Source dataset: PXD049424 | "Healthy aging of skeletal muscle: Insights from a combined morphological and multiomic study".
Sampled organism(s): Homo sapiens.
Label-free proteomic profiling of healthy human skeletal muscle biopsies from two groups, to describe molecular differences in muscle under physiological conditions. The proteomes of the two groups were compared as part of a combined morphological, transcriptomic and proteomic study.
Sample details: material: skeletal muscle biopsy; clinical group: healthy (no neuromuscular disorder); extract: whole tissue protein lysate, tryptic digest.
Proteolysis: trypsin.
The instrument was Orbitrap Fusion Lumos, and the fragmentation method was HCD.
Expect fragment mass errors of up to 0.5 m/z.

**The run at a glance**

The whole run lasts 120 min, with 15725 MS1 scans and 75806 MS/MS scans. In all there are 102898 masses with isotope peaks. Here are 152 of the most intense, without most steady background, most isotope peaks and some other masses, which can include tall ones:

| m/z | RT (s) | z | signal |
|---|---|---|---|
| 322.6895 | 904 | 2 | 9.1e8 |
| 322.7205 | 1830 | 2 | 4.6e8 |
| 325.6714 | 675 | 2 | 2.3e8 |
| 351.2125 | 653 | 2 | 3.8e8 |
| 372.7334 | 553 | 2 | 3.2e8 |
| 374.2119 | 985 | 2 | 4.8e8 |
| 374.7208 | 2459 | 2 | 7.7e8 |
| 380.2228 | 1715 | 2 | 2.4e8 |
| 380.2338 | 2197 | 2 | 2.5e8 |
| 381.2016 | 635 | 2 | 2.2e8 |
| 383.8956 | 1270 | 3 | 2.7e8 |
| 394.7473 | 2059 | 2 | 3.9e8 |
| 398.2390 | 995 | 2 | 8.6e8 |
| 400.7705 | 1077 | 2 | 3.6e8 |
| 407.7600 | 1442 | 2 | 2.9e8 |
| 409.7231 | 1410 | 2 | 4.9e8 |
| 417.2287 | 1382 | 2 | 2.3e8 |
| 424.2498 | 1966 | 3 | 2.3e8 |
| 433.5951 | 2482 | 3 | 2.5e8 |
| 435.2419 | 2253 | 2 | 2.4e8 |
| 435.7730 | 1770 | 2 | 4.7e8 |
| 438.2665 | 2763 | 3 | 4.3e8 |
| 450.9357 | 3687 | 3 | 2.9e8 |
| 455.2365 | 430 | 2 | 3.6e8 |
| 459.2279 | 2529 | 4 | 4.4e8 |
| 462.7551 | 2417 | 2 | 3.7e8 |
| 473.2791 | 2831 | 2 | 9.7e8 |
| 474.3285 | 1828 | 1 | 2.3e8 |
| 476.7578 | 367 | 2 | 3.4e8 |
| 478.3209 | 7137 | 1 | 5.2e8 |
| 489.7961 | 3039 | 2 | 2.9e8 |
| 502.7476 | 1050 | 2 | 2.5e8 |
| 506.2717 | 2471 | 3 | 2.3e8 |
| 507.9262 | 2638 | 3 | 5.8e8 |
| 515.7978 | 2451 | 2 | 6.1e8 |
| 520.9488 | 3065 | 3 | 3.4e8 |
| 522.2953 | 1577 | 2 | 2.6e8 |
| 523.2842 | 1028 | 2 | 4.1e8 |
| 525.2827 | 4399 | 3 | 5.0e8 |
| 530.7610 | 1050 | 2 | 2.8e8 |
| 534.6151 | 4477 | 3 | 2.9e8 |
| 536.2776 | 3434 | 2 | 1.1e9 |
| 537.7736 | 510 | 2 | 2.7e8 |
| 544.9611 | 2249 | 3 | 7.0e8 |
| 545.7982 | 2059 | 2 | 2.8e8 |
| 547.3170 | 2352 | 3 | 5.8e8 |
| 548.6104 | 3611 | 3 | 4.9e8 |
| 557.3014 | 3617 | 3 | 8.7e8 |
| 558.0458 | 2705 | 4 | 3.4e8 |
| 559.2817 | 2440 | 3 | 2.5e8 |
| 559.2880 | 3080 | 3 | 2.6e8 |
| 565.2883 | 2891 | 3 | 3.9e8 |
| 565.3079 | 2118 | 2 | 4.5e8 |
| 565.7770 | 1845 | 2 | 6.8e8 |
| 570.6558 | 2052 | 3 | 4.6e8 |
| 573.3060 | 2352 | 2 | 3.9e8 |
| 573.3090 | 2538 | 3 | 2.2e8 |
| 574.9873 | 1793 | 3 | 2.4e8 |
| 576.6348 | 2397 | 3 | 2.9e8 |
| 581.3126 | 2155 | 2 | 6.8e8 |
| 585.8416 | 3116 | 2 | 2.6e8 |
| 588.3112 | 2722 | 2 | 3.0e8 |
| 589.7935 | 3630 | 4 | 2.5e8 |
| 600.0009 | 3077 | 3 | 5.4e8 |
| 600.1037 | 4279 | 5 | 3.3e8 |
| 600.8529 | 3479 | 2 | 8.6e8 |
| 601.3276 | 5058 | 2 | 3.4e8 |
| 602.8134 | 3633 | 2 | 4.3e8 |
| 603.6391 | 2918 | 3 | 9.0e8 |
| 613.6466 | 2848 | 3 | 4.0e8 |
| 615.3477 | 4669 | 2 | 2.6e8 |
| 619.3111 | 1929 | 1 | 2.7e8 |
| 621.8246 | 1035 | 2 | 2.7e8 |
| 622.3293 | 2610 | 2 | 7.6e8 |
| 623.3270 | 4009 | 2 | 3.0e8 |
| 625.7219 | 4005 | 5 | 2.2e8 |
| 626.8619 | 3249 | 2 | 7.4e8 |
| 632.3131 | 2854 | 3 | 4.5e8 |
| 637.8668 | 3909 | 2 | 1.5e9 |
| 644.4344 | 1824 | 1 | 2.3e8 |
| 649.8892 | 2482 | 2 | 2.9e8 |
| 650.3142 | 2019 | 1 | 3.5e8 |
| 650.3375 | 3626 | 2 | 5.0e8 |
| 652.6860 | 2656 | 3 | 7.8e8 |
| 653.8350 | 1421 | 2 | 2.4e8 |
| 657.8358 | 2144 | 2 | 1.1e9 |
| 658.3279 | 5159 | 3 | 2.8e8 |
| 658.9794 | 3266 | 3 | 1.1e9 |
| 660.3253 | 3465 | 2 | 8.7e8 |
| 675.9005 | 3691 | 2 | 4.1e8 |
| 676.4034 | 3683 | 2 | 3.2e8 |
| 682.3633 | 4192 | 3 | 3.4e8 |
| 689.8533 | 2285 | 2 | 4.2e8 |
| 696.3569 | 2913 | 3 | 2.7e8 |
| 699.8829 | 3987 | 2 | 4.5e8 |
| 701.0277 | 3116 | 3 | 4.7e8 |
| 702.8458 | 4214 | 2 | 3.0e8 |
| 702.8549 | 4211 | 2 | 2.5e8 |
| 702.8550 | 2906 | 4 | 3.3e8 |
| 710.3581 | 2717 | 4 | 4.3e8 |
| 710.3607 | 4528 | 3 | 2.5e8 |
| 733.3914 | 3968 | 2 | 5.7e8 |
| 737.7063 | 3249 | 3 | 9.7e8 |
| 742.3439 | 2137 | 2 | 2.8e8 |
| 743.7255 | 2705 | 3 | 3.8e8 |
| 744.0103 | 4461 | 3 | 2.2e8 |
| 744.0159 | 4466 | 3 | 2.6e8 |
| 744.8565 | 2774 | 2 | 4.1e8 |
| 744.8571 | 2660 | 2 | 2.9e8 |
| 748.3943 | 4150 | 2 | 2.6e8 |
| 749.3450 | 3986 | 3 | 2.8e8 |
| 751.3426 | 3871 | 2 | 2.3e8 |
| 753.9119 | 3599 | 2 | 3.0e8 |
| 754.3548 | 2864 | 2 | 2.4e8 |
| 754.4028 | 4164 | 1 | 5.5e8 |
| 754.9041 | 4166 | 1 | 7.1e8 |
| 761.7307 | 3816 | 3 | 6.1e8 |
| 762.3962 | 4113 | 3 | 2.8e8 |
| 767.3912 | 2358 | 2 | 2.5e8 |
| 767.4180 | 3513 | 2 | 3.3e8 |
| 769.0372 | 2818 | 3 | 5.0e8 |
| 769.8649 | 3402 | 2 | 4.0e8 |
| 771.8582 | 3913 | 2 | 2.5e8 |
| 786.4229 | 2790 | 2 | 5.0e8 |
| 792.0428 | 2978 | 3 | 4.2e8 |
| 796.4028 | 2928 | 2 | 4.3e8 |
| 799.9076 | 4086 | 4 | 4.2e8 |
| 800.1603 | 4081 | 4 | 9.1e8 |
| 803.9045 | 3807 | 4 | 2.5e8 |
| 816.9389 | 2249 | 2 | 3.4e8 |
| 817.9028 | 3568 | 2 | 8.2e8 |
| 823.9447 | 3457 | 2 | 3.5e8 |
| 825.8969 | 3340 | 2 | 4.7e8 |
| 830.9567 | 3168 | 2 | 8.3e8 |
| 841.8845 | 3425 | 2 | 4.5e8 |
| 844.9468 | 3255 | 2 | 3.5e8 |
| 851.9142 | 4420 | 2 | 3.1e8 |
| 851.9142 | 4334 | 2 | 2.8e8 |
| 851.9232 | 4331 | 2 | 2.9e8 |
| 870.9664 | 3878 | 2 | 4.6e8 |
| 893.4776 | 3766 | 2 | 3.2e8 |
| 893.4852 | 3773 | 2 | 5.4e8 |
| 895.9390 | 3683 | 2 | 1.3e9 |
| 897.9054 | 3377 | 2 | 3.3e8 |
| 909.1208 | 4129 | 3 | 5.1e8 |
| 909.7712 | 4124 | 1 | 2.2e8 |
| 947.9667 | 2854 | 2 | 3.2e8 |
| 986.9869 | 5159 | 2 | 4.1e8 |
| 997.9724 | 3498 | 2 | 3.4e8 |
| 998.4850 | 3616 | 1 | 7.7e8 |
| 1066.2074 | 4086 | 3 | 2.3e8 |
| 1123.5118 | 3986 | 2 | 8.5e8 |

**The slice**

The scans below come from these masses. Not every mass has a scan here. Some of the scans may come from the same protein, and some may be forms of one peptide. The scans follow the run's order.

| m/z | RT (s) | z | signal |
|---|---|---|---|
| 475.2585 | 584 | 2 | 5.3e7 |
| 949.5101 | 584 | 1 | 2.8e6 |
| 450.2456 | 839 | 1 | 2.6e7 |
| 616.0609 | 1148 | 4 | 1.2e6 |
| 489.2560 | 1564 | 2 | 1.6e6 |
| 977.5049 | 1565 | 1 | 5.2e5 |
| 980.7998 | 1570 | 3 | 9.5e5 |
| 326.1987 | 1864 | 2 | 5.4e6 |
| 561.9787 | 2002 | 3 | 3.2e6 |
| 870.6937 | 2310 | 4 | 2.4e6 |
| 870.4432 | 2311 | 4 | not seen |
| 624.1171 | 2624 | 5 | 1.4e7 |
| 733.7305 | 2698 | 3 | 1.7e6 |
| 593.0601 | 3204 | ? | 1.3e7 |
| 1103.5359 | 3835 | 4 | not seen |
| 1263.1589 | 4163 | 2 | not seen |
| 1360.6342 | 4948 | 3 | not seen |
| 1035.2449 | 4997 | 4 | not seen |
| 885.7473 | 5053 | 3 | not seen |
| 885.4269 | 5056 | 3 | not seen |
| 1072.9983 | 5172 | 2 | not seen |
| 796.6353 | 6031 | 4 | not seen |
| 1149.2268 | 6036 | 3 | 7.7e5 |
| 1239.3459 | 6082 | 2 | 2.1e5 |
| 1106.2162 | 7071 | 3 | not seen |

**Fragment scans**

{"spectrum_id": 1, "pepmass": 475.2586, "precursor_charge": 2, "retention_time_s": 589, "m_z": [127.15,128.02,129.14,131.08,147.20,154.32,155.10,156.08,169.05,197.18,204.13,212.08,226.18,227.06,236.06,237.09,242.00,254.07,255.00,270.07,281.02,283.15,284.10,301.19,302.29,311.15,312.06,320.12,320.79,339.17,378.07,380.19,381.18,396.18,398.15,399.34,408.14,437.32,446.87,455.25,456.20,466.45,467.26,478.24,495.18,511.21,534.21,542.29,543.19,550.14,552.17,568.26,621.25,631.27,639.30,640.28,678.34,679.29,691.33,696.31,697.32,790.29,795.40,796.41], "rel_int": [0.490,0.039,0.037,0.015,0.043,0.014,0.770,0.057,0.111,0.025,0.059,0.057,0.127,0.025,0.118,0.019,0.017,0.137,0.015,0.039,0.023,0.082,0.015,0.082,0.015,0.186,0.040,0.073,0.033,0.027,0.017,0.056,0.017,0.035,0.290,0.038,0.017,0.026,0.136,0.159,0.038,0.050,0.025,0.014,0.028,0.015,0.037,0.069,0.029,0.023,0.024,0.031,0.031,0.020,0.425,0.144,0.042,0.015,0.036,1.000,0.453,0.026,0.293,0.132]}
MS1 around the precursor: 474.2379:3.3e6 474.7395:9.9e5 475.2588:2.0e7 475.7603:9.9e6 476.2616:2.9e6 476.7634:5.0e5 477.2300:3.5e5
Fragment matches:
147.20: y1 +K
204.13: y2 +G
301.19: y3 +P
398.15: y4 +P
455.25: y5 +G
542.29: y6 +S
639.30: y7 +P
320.12: y7++
696.31: y8 +G
795.40: y9 +V
446.87: y10++ +P
155.10: b2 +GP
254.07: b3 +V
311.15: b4 +G
495.18: b6 +PS
552.17: b7 +G
678.34: y8-H2O
236.06: b3-H2O
534.21: b7-H2O
631.27: b8-H2O
127.15: a2
226.18: a3
283.15: a4 or y3-H2O
399.34: y4 isotope
456.20: y5 isotope
543.19: y6 isotope
640.28: y7 isotope
697.32: y8 isotope
796.41: y9 isotope
Candidate peptides: {"GPVGPSGPPGK": "99%"}
Source protein: Collagen alpha-1(III) chain (COL3A1, P02461)

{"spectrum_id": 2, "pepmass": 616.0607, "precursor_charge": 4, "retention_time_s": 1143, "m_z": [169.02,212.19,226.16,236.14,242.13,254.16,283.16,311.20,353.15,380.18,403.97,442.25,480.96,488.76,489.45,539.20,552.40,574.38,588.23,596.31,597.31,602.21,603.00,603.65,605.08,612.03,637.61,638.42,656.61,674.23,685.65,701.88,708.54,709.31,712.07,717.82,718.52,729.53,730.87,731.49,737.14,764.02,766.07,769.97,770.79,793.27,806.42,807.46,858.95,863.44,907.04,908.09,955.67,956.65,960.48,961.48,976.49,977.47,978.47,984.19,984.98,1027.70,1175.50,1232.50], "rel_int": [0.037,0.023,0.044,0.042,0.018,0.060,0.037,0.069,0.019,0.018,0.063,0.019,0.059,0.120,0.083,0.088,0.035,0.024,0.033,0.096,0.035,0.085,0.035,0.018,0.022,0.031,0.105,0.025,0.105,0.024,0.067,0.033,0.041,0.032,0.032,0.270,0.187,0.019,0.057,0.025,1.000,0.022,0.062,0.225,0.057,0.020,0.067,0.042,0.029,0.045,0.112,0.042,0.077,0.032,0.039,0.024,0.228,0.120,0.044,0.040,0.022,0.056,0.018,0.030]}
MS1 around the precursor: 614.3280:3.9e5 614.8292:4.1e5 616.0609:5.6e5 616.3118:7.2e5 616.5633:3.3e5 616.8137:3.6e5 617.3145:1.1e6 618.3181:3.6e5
Fragment matches: none
Candidate peptides: unknown

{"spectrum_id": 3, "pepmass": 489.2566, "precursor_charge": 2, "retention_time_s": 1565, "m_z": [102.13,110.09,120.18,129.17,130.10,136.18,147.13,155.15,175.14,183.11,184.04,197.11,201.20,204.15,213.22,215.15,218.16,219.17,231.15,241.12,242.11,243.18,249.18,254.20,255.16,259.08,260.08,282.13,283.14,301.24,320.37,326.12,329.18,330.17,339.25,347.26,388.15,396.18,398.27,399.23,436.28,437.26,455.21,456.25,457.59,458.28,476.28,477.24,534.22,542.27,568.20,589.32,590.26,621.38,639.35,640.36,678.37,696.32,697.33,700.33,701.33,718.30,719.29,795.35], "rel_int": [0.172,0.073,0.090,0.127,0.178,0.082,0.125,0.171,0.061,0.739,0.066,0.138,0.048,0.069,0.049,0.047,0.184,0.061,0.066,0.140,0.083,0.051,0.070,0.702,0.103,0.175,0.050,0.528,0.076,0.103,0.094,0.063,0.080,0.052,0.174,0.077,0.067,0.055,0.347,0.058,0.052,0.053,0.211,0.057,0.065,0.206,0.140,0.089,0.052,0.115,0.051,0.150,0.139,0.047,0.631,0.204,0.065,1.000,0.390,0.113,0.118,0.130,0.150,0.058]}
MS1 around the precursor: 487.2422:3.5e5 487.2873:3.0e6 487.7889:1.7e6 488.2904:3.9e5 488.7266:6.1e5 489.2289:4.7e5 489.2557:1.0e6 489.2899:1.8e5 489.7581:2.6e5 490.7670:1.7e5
Compared with scan 1, this peptide measures about 28.00 Da heavier. Recurring here: that scan's y3, y4, y5, y6, y7, y7++, y8 and y9. Shifted by that mass: scan 1's b2 to 183.11, b3 to 282.13, b4 to 339.25.
Fragment matches:
147.13: y1 +K
204.15: y2 +G
301.24: y3 +P
398.27: y4 +P
455.21: y5 +G
542.27: y6 +S
639.35: y7 +P
320.37: y7++
696.32: y8 +G
795.35: y9 +V
183.11: b2 +[Formyl]-GP
282.13: b3 +V
339.25: b4 +G
436.28: b5 +P
129.17: y1-H2O
130.10: y1-NH3
437.26: y5-H2O
621.38: y7-H2O
678.37: y8-H2O
155.15: a2
254.20: a3
399.23: y4 isotope
456.25: y5 isotope
640.36: y7 isotope
697.33: y8 isotope
Candidate peptides: {"[Formyl]-GPVGPSGPPGK": "90%"}
Source protein: Collagen alpha-1(III) chain (COL3A1, P02461)

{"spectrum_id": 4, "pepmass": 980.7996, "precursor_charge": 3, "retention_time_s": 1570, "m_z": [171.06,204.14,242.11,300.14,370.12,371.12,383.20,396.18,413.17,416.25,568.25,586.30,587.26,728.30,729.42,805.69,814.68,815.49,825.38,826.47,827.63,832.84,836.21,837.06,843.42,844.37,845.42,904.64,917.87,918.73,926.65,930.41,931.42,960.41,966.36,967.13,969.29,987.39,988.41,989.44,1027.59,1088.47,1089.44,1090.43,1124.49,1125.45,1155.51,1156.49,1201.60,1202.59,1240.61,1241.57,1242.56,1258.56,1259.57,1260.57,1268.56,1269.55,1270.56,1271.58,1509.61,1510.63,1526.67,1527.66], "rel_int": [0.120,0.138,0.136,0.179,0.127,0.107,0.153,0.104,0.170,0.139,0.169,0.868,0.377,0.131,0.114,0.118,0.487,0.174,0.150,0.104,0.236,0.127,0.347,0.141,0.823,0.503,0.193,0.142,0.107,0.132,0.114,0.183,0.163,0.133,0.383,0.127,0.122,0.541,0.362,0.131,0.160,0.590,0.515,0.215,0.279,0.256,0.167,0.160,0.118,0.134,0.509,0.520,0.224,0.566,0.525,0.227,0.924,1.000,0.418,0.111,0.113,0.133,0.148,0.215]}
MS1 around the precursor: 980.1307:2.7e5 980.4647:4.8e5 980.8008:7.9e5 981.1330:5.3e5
Fragment matches: none
Candidate peptides: none found

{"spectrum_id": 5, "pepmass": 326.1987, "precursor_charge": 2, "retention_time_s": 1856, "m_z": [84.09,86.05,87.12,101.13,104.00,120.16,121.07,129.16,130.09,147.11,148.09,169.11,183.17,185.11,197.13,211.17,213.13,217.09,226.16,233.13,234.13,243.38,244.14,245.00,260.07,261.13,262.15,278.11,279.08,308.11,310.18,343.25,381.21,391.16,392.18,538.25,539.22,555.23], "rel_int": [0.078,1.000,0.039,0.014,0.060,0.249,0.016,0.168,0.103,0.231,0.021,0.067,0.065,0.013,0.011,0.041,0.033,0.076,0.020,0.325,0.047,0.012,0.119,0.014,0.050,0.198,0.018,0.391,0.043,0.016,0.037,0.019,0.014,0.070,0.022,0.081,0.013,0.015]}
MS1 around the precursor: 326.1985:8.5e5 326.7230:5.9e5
Fragment matches: none
Candidate peptides: no reliable match

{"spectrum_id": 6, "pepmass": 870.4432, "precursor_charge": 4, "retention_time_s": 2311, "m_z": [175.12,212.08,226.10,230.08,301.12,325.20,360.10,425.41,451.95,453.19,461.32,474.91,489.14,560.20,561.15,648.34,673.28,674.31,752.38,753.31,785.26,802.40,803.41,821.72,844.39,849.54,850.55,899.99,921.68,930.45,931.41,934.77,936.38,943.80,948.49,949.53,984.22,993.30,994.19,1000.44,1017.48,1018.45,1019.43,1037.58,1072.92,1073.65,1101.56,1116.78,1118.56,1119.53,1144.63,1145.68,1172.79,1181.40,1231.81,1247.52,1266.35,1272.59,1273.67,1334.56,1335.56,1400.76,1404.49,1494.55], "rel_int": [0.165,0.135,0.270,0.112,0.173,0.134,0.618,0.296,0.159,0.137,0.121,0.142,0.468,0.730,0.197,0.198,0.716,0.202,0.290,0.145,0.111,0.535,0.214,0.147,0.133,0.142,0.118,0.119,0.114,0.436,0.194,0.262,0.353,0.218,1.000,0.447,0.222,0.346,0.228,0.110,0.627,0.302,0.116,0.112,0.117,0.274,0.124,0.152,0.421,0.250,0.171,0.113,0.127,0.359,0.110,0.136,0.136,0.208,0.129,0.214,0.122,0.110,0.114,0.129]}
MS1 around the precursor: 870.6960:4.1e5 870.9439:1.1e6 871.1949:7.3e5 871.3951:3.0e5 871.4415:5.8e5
Fragment matches:
175.12: y1 +R
360.10: y3 +GQ
489.14: y4 +E
560.20: y5 +A
673.28: y6 +L
802.40: y7 +E
930.45: y8 +Q
1017.48: y9 +S
1118.56: y10 +T
1247.52: y11 +E
1334.56: y12 +S
1494.55: y13 +C[Carbamidomethyl]
230.08: b3 +ASA
301.12: b4 +A
752.38: b8
425.41: b9++ +P
948.49: b10 +V
474.91: b10++
1144.63: b12 +PV
1272.59: b13 +Q
1400.76: b14 +K
899.99: b18++
943.80: b19++ +S
993.30: b20++ +V
1072.92: b21++ +C[Carbamidomethyl]
1116.78: b22++ +S
1181.40: b23++ +E
1231.81: b24++ +T
821.72: b24+++
936.38: b27+++ +SQE
1000.44: y9-NH3
212.08: b3-H2O
984.22: b20-H2O++
849.54: b17++ or b9
1266.35: y23++ or b25-H2O++
561.15: y5 isotope
674.31: y6 isotope
753.31: b8 isotope
803.41: y7 isotope
931.41: y8 isotope
949.53: b10 isotope
1018.45: y9 isotope
1119.53: y10 isotope
1145.68: b12 isotope
1273.67: b13 isotope
1335.56: y12 isotope
Candidate peptides: {"ASAAPKPEPVPVQKPTVTSVC[Carbamidomethyl]SETSQELAEGQR": "99%"}
Source protein: Isoform 2 of PDZ and LIM domain protein 5 (PDLIM5, Q96HC4-2) (or a close relative)

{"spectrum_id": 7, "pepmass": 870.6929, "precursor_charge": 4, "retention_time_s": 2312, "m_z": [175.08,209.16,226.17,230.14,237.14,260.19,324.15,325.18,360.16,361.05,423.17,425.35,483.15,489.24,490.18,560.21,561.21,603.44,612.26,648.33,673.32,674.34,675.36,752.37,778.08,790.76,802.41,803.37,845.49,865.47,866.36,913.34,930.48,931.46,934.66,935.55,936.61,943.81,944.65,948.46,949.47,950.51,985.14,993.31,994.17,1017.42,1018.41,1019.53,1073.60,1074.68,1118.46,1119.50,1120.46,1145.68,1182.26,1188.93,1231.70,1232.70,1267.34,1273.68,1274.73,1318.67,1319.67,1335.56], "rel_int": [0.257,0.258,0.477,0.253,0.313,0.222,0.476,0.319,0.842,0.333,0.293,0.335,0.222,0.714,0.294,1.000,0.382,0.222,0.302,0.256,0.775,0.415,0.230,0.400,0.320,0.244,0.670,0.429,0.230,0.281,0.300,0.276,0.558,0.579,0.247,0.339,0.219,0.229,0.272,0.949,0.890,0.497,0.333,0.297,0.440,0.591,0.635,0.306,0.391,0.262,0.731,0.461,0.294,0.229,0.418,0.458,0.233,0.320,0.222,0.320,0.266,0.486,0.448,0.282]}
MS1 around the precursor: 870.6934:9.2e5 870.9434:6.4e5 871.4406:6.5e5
Fragment matches:
175.08: y1 +R
360.16: y3 +GQ
489.24: y4 +E
560.21: y5 +A
673.32: y6 +L
802.41: y7 +E
930.48: y8 +Q
1017.42: y9 +S
1118.46: y10 +T
985.14: y27+++
230.14: b3 +ASA
752.37: b8
425.35: b9++ +P
948.46: b10 +V
943.81: b19++
993.31: b20++ +V
1231.70: b24++
913.34: y8-NH3
931.46: b10-NH3
934.66: b19-H2O++
490.18: y4 isotope
561.21: y5 isotope
674.34: y6 isotope
803.37: y7 isotope
1119.50: y10 isotope
Candidate peptides: {"ASAAPKPEPVPVQKPTVTSVC[Carbamidomethyl]SETSQELAEGQR isolated at M+1": "70%", "ASAAPKPEPVPVQ[Deamidated]KPTVTSVC[Carbamidomethyl]SETSQELAEGQR": "5%"}
Source protein: Isoform 2 of PDZ and LIM domain protein 5 (PDLIM5, Q96HC4-2) (or a close relative), if the peptide is right

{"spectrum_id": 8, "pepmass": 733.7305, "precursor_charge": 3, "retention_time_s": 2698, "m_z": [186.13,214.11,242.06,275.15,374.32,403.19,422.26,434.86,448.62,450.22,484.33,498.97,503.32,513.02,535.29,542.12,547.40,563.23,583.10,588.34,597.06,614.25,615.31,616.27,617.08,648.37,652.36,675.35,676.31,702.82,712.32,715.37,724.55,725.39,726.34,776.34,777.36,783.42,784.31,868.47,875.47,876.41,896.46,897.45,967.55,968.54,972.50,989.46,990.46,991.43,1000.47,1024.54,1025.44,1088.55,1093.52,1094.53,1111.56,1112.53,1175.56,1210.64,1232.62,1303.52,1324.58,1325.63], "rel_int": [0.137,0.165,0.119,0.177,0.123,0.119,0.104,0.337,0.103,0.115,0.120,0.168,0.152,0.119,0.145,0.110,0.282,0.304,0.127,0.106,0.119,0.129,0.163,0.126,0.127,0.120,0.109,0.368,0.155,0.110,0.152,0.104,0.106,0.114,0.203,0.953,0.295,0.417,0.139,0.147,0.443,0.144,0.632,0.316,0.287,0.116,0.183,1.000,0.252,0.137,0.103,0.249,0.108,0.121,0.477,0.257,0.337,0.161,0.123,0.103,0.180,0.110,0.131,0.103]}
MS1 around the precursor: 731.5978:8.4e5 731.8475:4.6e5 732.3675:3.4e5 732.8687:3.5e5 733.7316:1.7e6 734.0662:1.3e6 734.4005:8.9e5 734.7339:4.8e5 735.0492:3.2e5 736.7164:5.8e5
Fragment matches:
275.15: y2 +KK
374.32: y3 +V
503.32: y4 +E
675.35: y6 +GD
776.34: y7 +T
875.47: y8 +V
989.46: y9 +N
1088.55: y10 +V
1175.56: y11 +S
588.34: y11++
1232.62: y12 +G
617.08: y12++
1303.52: y13 +A
652.36: y13++
242.06: b3 +AGL
450.22: b5 +AH
563.23: b6 +L
726.34: b7 +Y
783.42: b8 +G
896.46: b9 +I
967.55: b10 +A
484.33: b10++
1024.54: b11 +G
513.02: b11++
1111.56: b12 +S
1210.64: b13 +V
1324.58: b14 +N
712.32: b15++ +V
972.50: y9-NH3
1093.52: b12-H2O
547.40: b12-H2O++
214.11: a3
422.26: a5
535.29: a6
868.47: a9
676.31: y6 isotope
777.36: y7 isotope
784.31: b8 isotope
876.41: y8 isotope
897.45: b9 isotope
968.54: b10 isotope
990.46: y9 isotope
1025.44: b11 isotope
1094.53: b12-H2O isotope
1112.53: b12 isotope
1325.63: b14 isotope
Candidate peptides: {"AGLAHLYGIAGSVNVTGDEVKK": "99%"}
Source protein: Fructose-1,6-bisphosphatase isozyme 2 (FBP2, O00757)

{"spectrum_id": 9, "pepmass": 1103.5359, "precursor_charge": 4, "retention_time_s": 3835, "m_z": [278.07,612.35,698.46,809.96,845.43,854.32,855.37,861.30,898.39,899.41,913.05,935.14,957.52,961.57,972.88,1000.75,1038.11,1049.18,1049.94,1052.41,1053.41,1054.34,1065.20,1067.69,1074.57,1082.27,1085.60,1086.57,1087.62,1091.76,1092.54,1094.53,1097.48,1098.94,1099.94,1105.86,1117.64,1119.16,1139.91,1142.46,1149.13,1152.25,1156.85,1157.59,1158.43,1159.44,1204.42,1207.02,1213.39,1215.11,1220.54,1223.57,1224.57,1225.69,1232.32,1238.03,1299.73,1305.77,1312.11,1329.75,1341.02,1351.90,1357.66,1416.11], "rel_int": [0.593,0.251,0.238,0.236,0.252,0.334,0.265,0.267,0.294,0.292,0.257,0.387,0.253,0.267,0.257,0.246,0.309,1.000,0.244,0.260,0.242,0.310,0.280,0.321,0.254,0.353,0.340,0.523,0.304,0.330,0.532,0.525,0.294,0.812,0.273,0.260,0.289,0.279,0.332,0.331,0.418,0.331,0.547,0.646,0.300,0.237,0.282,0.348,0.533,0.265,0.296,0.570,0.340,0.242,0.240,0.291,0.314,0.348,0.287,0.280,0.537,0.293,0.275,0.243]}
Fragment matches: none
Candidate peptides: no peptide assigned

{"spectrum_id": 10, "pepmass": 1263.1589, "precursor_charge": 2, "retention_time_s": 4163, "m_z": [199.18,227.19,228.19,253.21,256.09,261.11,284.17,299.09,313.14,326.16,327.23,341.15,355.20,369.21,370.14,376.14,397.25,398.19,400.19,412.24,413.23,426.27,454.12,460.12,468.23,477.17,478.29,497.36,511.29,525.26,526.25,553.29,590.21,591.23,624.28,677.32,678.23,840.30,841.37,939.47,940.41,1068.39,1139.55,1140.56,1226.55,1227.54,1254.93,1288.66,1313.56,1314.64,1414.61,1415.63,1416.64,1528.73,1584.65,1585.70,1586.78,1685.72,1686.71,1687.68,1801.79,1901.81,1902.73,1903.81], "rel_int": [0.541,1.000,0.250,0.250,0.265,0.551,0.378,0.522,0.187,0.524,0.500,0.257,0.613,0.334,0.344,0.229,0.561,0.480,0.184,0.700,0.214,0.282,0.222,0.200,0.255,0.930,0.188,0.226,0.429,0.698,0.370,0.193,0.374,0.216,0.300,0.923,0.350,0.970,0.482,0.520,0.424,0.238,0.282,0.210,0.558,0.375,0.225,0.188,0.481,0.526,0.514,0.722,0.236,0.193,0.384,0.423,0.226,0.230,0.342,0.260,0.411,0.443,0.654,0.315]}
Fragment matches:
261.11: y2 +NK
376.14: y3 +D
477.17: y4 +T
590.21: y5 +I
677.32: y6 +S
840.30: y7 +Y
939.47: y8 +V
1068.39: y9 +E
1139.55: y10 +A
1226.55: y11 +S
1313.56: y12 +S
1414.61: y13 +T
1584.65: y15 +GL
1685.72: y16 +T
1901.81: y18 +TD
227.19: b2 +II
326.16: b3 +V
397.25: b4 +A
468.23: b5 +A
525.26: b6 +G
624.28: b7 +V
1586.78: b17
460.12: y4-NH3
199.18: a2
369.21: a4
497.36: a6
1254.93: precursor-NH3++
478.29: y4 isotope
678.23: y6 isotope
841.37: y7 isotope
1140.56: y10 isotope
1227.54: y11 isotope
1585.70: y15 isotope
Candidate peptides: {"IIVAAGVTDTGLTSSAEVYSITDNK": "99%"}
Source protein: Kelch-like protein 40 (KLHL40, Q2TBA0)

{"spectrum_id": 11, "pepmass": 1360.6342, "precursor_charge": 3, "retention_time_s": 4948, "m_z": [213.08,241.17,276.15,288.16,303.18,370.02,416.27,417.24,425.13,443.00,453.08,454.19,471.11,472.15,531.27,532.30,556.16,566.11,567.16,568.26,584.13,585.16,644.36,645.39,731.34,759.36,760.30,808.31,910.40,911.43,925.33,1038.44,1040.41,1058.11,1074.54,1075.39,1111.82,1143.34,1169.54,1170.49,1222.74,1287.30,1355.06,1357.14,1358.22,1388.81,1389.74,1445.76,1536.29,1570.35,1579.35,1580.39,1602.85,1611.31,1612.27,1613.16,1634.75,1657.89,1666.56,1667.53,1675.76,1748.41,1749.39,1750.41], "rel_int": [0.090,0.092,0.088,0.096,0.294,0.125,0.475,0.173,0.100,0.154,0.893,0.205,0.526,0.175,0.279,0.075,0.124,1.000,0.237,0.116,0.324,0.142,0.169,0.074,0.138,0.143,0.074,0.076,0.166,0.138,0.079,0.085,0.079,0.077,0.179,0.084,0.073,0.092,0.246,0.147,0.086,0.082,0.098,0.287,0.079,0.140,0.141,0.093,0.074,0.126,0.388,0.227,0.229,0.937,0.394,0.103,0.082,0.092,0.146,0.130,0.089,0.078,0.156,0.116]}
Fragment matches: none
Candidate peptides: no confident match

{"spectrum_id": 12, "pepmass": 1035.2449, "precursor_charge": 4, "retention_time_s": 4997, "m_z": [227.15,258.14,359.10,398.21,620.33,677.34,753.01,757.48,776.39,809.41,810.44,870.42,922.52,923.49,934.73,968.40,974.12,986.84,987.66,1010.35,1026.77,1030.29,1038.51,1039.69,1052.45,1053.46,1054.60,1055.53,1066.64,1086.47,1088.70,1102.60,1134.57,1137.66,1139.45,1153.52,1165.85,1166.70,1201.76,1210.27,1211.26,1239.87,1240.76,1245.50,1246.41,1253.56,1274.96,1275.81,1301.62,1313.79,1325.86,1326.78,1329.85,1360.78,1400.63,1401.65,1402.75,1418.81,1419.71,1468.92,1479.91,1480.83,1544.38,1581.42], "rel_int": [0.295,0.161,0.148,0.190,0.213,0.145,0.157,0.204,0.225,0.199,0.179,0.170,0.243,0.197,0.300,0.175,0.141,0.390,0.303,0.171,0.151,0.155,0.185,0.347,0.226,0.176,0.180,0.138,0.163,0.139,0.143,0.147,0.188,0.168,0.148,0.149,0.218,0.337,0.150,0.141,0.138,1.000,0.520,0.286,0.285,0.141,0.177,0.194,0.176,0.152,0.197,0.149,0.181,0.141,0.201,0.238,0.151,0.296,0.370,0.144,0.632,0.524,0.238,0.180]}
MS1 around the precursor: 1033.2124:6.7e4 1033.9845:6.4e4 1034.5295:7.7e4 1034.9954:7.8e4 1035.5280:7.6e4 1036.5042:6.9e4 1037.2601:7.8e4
Fragment matches:
620.33: y6
757.48: y7 +H
870.42: y8 +L
1400.63: y13
1210.27: y22++
1245.50: y23++ +A
398.21: b3 +IHF
809.41: b7
922.52: b8 +I
1419.71: b13
968.40: b19++
677.34: b6-H2O
1401.65: b13-H2O
1402.75: b13-H2O isotope
Candidate peptides: {"IHFISPNIYCCGAGTAADTDMTTQLISSNLELHSLSTGR": "90%"}
Source protein: Proteasome subunit beta type-7 (PSMB7, Q99436)

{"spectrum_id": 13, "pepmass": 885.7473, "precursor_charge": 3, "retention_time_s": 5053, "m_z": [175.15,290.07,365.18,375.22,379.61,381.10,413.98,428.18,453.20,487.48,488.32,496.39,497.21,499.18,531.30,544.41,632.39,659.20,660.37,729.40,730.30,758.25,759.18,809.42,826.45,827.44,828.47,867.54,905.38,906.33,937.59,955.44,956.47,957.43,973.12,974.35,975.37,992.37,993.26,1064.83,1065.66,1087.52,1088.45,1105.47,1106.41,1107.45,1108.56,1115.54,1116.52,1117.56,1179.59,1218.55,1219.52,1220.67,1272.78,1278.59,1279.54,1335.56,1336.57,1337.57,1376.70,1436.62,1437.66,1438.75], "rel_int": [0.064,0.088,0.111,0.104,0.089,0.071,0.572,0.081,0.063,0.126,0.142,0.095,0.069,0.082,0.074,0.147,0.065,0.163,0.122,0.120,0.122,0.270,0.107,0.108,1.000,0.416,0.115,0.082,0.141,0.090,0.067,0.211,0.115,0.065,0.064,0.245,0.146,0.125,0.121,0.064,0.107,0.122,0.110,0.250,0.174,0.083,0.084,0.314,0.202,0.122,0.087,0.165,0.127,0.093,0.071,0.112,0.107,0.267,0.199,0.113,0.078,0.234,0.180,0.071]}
Fragment matches:
175.15: y1 +R
375.22: y3 +SL
531.30: y5 +GV
632.39: y6 +T
729.40: y7 +P
365.18: y7++
826.45: y8 +P
413.98: y8++
955.44: y9 +E
1115.54: y10 +C[Carbamidomethyl]
1278.59: y11 +Y
1335.56: y12 +G
1436.62: y13 +T
381.10: b4
659.20: b6 +DY
758.25: b7 +V
379.61: b7++
905.38: b8 +F
453.20: b8++
992.37: b9 +S
1105.47: b10 +L
1218.55: b11 +L
1376.70: b13 +TG
809.42: y8-NH3
937.59: y9-H2O
974.35: b9-H2O
1087.52: b10-H2O
730.30: a7
759.18: b7 isotope
827.44: y8 isotope
906.33: b8 isotope
956.47: y9 isotope
975.37: b9-H2O isotope
1106.41: b10 isotope
1116.52: y10 isotope
1219.52: b11 isotope
1279.54: y11 isotope
1336.57: y12 isotope
1437.66: y13 isotope
Candidate peptides: {"HGGEDYVFSLLTGYC[Carbamidomethyl]EPPTGVSLR isolated at M+1": "80%"}
Source protein: Cytochrome c1, heme protein, mitochondrial (CYC1, P08574), if the peptide is right

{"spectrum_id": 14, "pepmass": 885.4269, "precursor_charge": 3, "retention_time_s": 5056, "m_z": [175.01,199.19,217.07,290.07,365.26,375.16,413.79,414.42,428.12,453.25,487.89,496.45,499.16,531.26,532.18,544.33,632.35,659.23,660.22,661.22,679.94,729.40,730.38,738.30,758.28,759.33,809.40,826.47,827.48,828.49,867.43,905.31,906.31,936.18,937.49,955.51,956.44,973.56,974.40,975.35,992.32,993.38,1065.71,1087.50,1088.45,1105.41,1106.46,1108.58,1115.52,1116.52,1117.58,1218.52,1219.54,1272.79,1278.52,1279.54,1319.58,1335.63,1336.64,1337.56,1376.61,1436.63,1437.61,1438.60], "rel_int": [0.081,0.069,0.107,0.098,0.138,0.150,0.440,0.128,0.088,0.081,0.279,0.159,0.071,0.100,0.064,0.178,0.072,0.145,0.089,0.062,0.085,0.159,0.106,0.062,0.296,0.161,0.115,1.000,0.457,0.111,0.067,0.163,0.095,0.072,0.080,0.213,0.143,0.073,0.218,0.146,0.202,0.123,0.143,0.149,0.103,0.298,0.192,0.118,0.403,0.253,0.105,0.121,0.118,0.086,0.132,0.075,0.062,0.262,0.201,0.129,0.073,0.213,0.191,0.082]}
Fragment matches:
175.01: y1 +R
375.16: y3 +SL
531.26: y5 +GV
632.35: y6 +T
729.40: y7 +P
365.26: y7++
826.47: y8 +P
413.79: y8++
955.51: y9 +E
1115.52: y10 +C[Carbamidomethyl]
1278.52: y11 +Y
1335.63: y12 +G
1436.63: y13 +T
659.23: b6
758.28: b7 +V
905.31: b8 +F
453.25: b8++
992.32: b9 +S
1105.41: b10 +L
1218.52: b11 +L
1319.58: b12 +T
1376.61: b13 +G
809.40: y8-NH3
937.49: y9-H2O
974.40: b9-H2O
1087.50: b10-H2O
679.94: b13-H2O++
759.33: b7 isotope
827.48: y8 isotope
906.31: b8 isotope
956.44: y9 isotope
975.35: b9-H2O isotope
993.38: b9 isotope
1088.45: b10-H2O isotope
1106.46: b10 isotope
1116.52: y10 isotope
1279.54: y11 isotope
1336.64: y12 isotope
1437.61: y13 isotope
Candidate peptides: {"HGGEDYVFSLLTGYC[Carbamidomethyl]EPPTGVSLR": "99%"}
Source protein: Cytochrome c1, heme protein, mitochondrial (CYC1, P08574)

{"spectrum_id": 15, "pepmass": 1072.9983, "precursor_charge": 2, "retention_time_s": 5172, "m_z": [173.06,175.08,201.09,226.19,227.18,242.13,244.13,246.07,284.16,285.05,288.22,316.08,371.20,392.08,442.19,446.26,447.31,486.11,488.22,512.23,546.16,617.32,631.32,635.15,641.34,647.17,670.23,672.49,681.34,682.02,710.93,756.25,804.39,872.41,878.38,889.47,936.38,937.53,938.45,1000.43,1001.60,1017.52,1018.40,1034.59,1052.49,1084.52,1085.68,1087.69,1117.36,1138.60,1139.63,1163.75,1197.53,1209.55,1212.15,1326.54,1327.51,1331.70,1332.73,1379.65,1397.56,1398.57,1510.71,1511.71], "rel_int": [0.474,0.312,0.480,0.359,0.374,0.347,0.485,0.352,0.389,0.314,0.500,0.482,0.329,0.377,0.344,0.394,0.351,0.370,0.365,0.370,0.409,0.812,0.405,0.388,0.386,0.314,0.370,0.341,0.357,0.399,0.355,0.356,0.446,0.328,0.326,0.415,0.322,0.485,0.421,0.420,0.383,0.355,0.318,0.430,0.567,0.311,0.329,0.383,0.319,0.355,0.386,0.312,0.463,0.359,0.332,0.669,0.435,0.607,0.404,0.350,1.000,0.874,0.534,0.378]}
Fragment matches:
512.23: y4
641.34: y5 +E
1084.52: y9
1197.53: y10 +L
1326.54: y11 +E
1397.56: y12 +A
1510.71: y13 +I
173.06: b2 +TA
635.15: b6
546.16: b5-H2O
1327.51: y11 isotope
1398.57: y12 isotope
1511.71: y13 isotope
Candidate peptides: {"TAFDEAIAELDTLNEDSYK": "90%"}
Source protein: 14-3-3 protein theta (YWHAQ, P27348)

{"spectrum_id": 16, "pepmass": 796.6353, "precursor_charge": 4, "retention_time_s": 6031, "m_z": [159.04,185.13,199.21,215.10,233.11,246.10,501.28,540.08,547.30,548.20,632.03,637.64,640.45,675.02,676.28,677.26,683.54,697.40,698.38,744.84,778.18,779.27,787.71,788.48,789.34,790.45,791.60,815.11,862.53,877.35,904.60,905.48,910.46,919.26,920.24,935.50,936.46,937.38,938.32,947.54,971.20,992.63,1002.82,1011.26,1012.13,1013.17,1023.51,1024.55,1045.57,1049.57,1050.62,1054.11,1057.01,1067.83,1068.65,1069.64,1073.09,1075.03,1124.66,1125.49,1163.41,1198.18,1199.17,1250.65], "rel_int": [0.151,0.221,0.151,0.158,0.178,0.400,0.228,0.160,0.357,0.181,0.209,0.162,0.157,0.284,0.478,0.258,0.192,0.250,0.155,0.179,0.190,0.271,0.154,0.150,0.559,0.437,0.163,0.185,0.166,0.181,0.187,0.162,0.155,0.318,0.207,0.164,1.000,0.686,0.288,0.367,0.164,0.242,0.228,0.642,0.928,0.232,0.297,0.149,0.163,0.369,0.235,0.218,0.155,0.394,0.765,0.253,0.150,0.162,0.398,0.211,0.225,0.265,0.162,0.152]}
Fragment matches:
246.10: y2 +AR
547.30: y4 +WD
676.28: y5 +E
789.34: y6 +L
936.46: y7 +F
1049.57: y8 +L
862.53: b14++
919.26: b15++ +L
947.54: b16++ +G
1011.26: b17++ +Q
1067.83: b18++ +L
1124.66: b19++ +L
1198.18: b20++ +F
540.08: b4-H2O
159.04: immonium W
677.26: y5 isotope
937.38: y7 isotope
1050.62: y8 isotope
Candidate peptides: {"C[Trioxidation]DKYDIMHLRPMGDLGQLLFLEWDAR": "75%"}
Source protein: NADH dehydrogenase [ubiquinone] 1 alpha subcomplex subunit 9, mitochondrial (NDUFA9, Q16795), if the peptide is right

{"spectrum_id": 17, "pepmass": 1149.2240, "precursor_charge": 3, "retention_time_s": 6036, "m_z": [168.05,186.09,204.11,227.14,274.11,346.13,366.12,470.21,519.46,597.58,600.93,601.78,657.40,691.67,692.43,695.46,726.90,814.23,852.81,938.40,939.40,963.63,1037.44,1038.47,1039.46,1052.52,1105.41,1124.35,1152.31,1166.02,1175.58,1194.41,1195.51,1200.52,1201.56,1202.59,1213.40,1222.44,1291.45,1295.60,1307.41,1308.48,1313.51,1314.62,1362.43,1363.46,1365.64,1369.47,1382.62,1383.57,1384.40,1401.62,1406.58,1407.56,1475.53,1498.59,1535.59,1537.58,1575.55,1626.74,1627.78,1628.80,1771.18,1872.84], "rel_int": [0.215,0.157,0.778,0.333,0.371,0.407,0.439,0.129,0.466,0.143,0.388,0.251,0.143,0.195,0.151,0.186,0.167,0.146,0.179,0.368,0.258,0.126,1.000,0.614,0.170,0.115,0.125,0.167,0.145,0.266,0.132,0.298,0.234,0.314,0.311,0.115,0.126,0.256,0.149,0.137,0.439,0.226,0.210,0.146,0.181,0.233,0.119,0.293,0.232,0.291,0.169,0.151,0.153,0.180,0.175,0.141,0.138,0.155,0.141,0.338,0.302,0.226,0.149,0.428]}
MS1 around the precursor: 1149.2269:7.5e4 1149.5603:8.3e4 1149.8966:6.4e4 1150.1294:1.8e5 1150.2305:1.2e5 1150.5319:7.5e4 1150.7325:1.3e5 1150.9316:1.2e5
Fragment matches:
366.12: b3 +HLD
938.40: b8
470.21: b8++
1037.44: b9 +V
519.46: b9++
1200.52: b10 +Y
600.93: b10++
1313.51: b11 +I
657.40: b11++
1626.74: b14 +SLL
814.23: b14++
1052.52: b19++
1166.02: b21++ +PE
1535.59: y14-H2O
1295.60: b11-H2O
1382.62: b12-H2O
1383.57: b12-NH3
939.40: b8 isotope
1038.47: b9 isotope
1314.62: b11 isotope
1384.40: b12-NH3 isotope
1627.78: b14 isotope
Candidate peptides: {"HLDTEVNEVYISLLPAPPDPEEEEEAAIVEP isolated at M+1": "85%"}
Source protein: Heat shock protein beta-2 (HSPB2, Q16082)

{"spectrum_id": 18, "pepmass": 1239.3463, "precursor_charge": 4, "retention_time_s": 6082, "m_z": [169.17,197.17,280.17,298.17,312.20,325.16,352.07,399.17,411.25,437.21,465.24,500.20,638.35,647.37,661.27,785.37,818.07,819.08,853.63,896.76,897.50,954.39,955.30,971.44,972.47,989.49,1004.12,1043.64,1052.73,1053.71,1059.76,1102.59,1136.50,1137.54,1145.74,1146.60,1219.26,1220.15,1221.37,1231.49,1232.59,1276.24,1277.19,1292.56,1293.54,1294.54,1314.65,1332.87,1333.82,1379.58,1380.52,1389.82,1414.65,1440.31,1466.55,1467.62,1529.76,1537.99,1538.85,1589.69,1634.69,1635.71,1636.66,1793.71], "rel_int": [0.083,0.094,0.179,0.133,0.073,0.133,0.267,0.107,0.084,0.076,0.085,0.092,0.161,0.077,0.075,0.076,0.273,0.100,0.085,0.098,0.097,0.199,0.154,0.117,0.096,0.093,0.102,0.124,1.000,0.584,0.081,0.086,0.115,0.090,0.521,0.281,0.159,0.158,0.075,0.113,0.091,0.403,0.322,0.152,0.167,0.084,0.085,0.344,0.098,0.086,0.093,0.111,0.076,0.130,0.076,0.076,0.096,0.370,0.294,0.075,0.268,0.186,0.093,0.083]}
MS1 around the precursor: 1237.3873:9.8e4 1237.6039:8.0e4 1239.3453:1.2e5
Fragment matches: none
Candidate peptides: not identified

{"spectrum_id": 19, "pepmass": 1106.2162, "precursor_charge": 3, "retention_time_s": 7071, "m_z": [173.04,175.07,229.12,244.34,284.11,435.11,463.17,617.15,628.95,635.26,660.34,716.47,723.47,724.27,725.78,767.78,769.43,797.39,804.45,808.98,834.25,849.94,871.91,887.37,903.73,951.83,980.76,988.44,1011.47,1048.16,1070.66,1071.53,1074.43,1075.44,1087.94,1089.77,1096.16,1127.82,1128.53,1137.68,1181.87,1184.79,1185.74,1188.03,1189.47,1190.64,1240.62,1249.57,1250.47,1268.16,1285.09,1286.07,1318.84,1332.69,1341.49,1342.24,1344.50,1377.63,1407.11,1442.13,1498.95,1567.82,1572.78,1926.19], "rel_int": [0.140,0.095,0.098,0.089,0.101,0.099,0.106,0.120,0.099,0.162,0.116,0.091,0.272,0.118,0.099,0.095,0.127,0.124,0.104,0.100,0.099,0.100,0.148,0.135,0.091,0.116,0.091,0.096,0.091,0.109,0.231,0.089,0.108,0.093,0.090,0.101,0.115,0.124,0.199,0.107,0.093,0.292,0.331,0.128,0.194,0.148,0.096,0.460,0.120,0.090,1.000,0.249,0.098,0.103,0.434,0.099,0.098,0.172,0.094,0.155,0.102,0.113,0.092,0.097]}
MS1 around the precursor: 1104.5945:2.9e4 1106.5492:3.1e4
Fragment matches:
175.07: y1 +R
887.37: y7
988.44: y8 +T
1318.84: y11 +KDS
1128.53: y19++
1249.57: y21++ +EL
1285.09: y22++ +A
1341.49: y23++ +I
1377.63: y24++ +A
1442.13: y25++ +E
1572.78: y27++ +FD
173.04: b2 +TA
435.11: b4 +FD
635.26: b6 +EA
1011.47: y17-H2O++
1240.62: y21-H2O++
1332.69: y23-H2O++
617.15: b6-H2O
Candidate peptides: {"TAFDEAIAELDTLNEDSYKDSTLIMQ[Deamidated]LLR": "60%", "TAFDEAIAELDTLNEDSYKDSTLIMQLLR isolated at M+1": "10%"}
Source protein: 14-3-3 protein theta (YWHAQ, P27348), if the peptide is right

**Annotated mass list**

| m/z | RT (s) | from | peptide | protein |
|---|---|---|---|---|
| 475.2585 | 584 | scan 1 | GPVGPSGPPGK | COL3A1 |
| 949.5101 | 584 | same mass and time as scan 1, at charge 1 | GPVGPSGPPGK | COL3A1 |
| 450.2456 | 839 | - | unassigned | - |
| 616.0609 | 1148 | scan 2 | unassigned | - |
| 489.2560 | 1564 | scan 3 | [Formyl]-GPVGPSGPPGK | COL3A1 |
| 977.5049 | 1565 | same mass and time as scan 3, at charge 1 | [Formyl]-GPVGPSGPPGK | COL3A1 |
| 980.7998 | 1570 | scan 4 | unassigned | - |
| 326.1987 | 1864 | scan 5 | unassigned | - |
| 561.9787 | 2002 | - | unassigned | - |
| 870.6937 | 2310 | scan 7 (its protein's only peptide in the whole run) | ASAAPKPEPVPVQKPTVTSVC[Carbamidomethyl]SETSQELAEGQR isolated at M+1 (uncertain) | PDLIM5 (or a close relative), if the peptide is right (rests on one peptide) |
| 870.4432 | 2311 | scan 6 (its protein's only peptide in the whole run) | ASAAPKPEPVPVQKPTVTSVC[Carbamidomethyl]SETSQELAEGQR | PDLIM5 (or a close relative) (rests on one peptide) |
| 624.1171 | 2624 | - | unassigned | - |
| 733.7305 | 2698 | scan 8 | AGLAHLYGIAGSVNVTGDEVKK | FBP2 |
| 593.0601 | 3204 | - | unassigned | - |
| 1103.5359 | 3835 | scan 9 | unassigned | - |
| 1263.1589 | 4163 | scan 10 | IIVAAGVTDTGLTSSAEVYSITDNK | KLHL40 |
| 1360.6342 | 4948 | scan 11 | unassigned | - |
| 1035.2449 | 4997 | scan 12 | IHFISPNIYCCGAGTAADTDMTTQLISSNLELHSLSTGR | PSMB7 |
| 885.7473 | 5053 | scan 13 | HGGEDYVFSLLTGYC[Carbamidomethyl]EPPTGVSLR isolated at M+1 (uncertain) | CYC1, if the peptide is right |
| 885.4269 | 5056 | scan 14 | HGGEDYVFSLLTGYC[Carbamidomethyl]EPPTGVSLR | CYC1 |
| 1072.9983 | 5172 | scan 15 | TAFDEAIAELDTLNEDSYK | YWHAQ |
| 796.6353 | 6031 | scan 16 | C[Trioxidation]DKYDIMHLRPMGDLGQLLFLEWDAR (uncertain) | NDUFA9, if the peptide is right |
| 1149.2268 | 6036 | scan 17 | HLDTEVNEVYISLLPAPPDPEEEEEAAIVEP isolated at M+1 | HSPB2 |
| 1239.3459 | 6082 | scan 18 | unassigned | - |
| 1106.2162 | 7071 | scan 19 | TAFDEAIAELDTLNEDSYKDSTLIMQ[Deamidated]LLR (uncertain) | YWHAQ, if the peptide is right |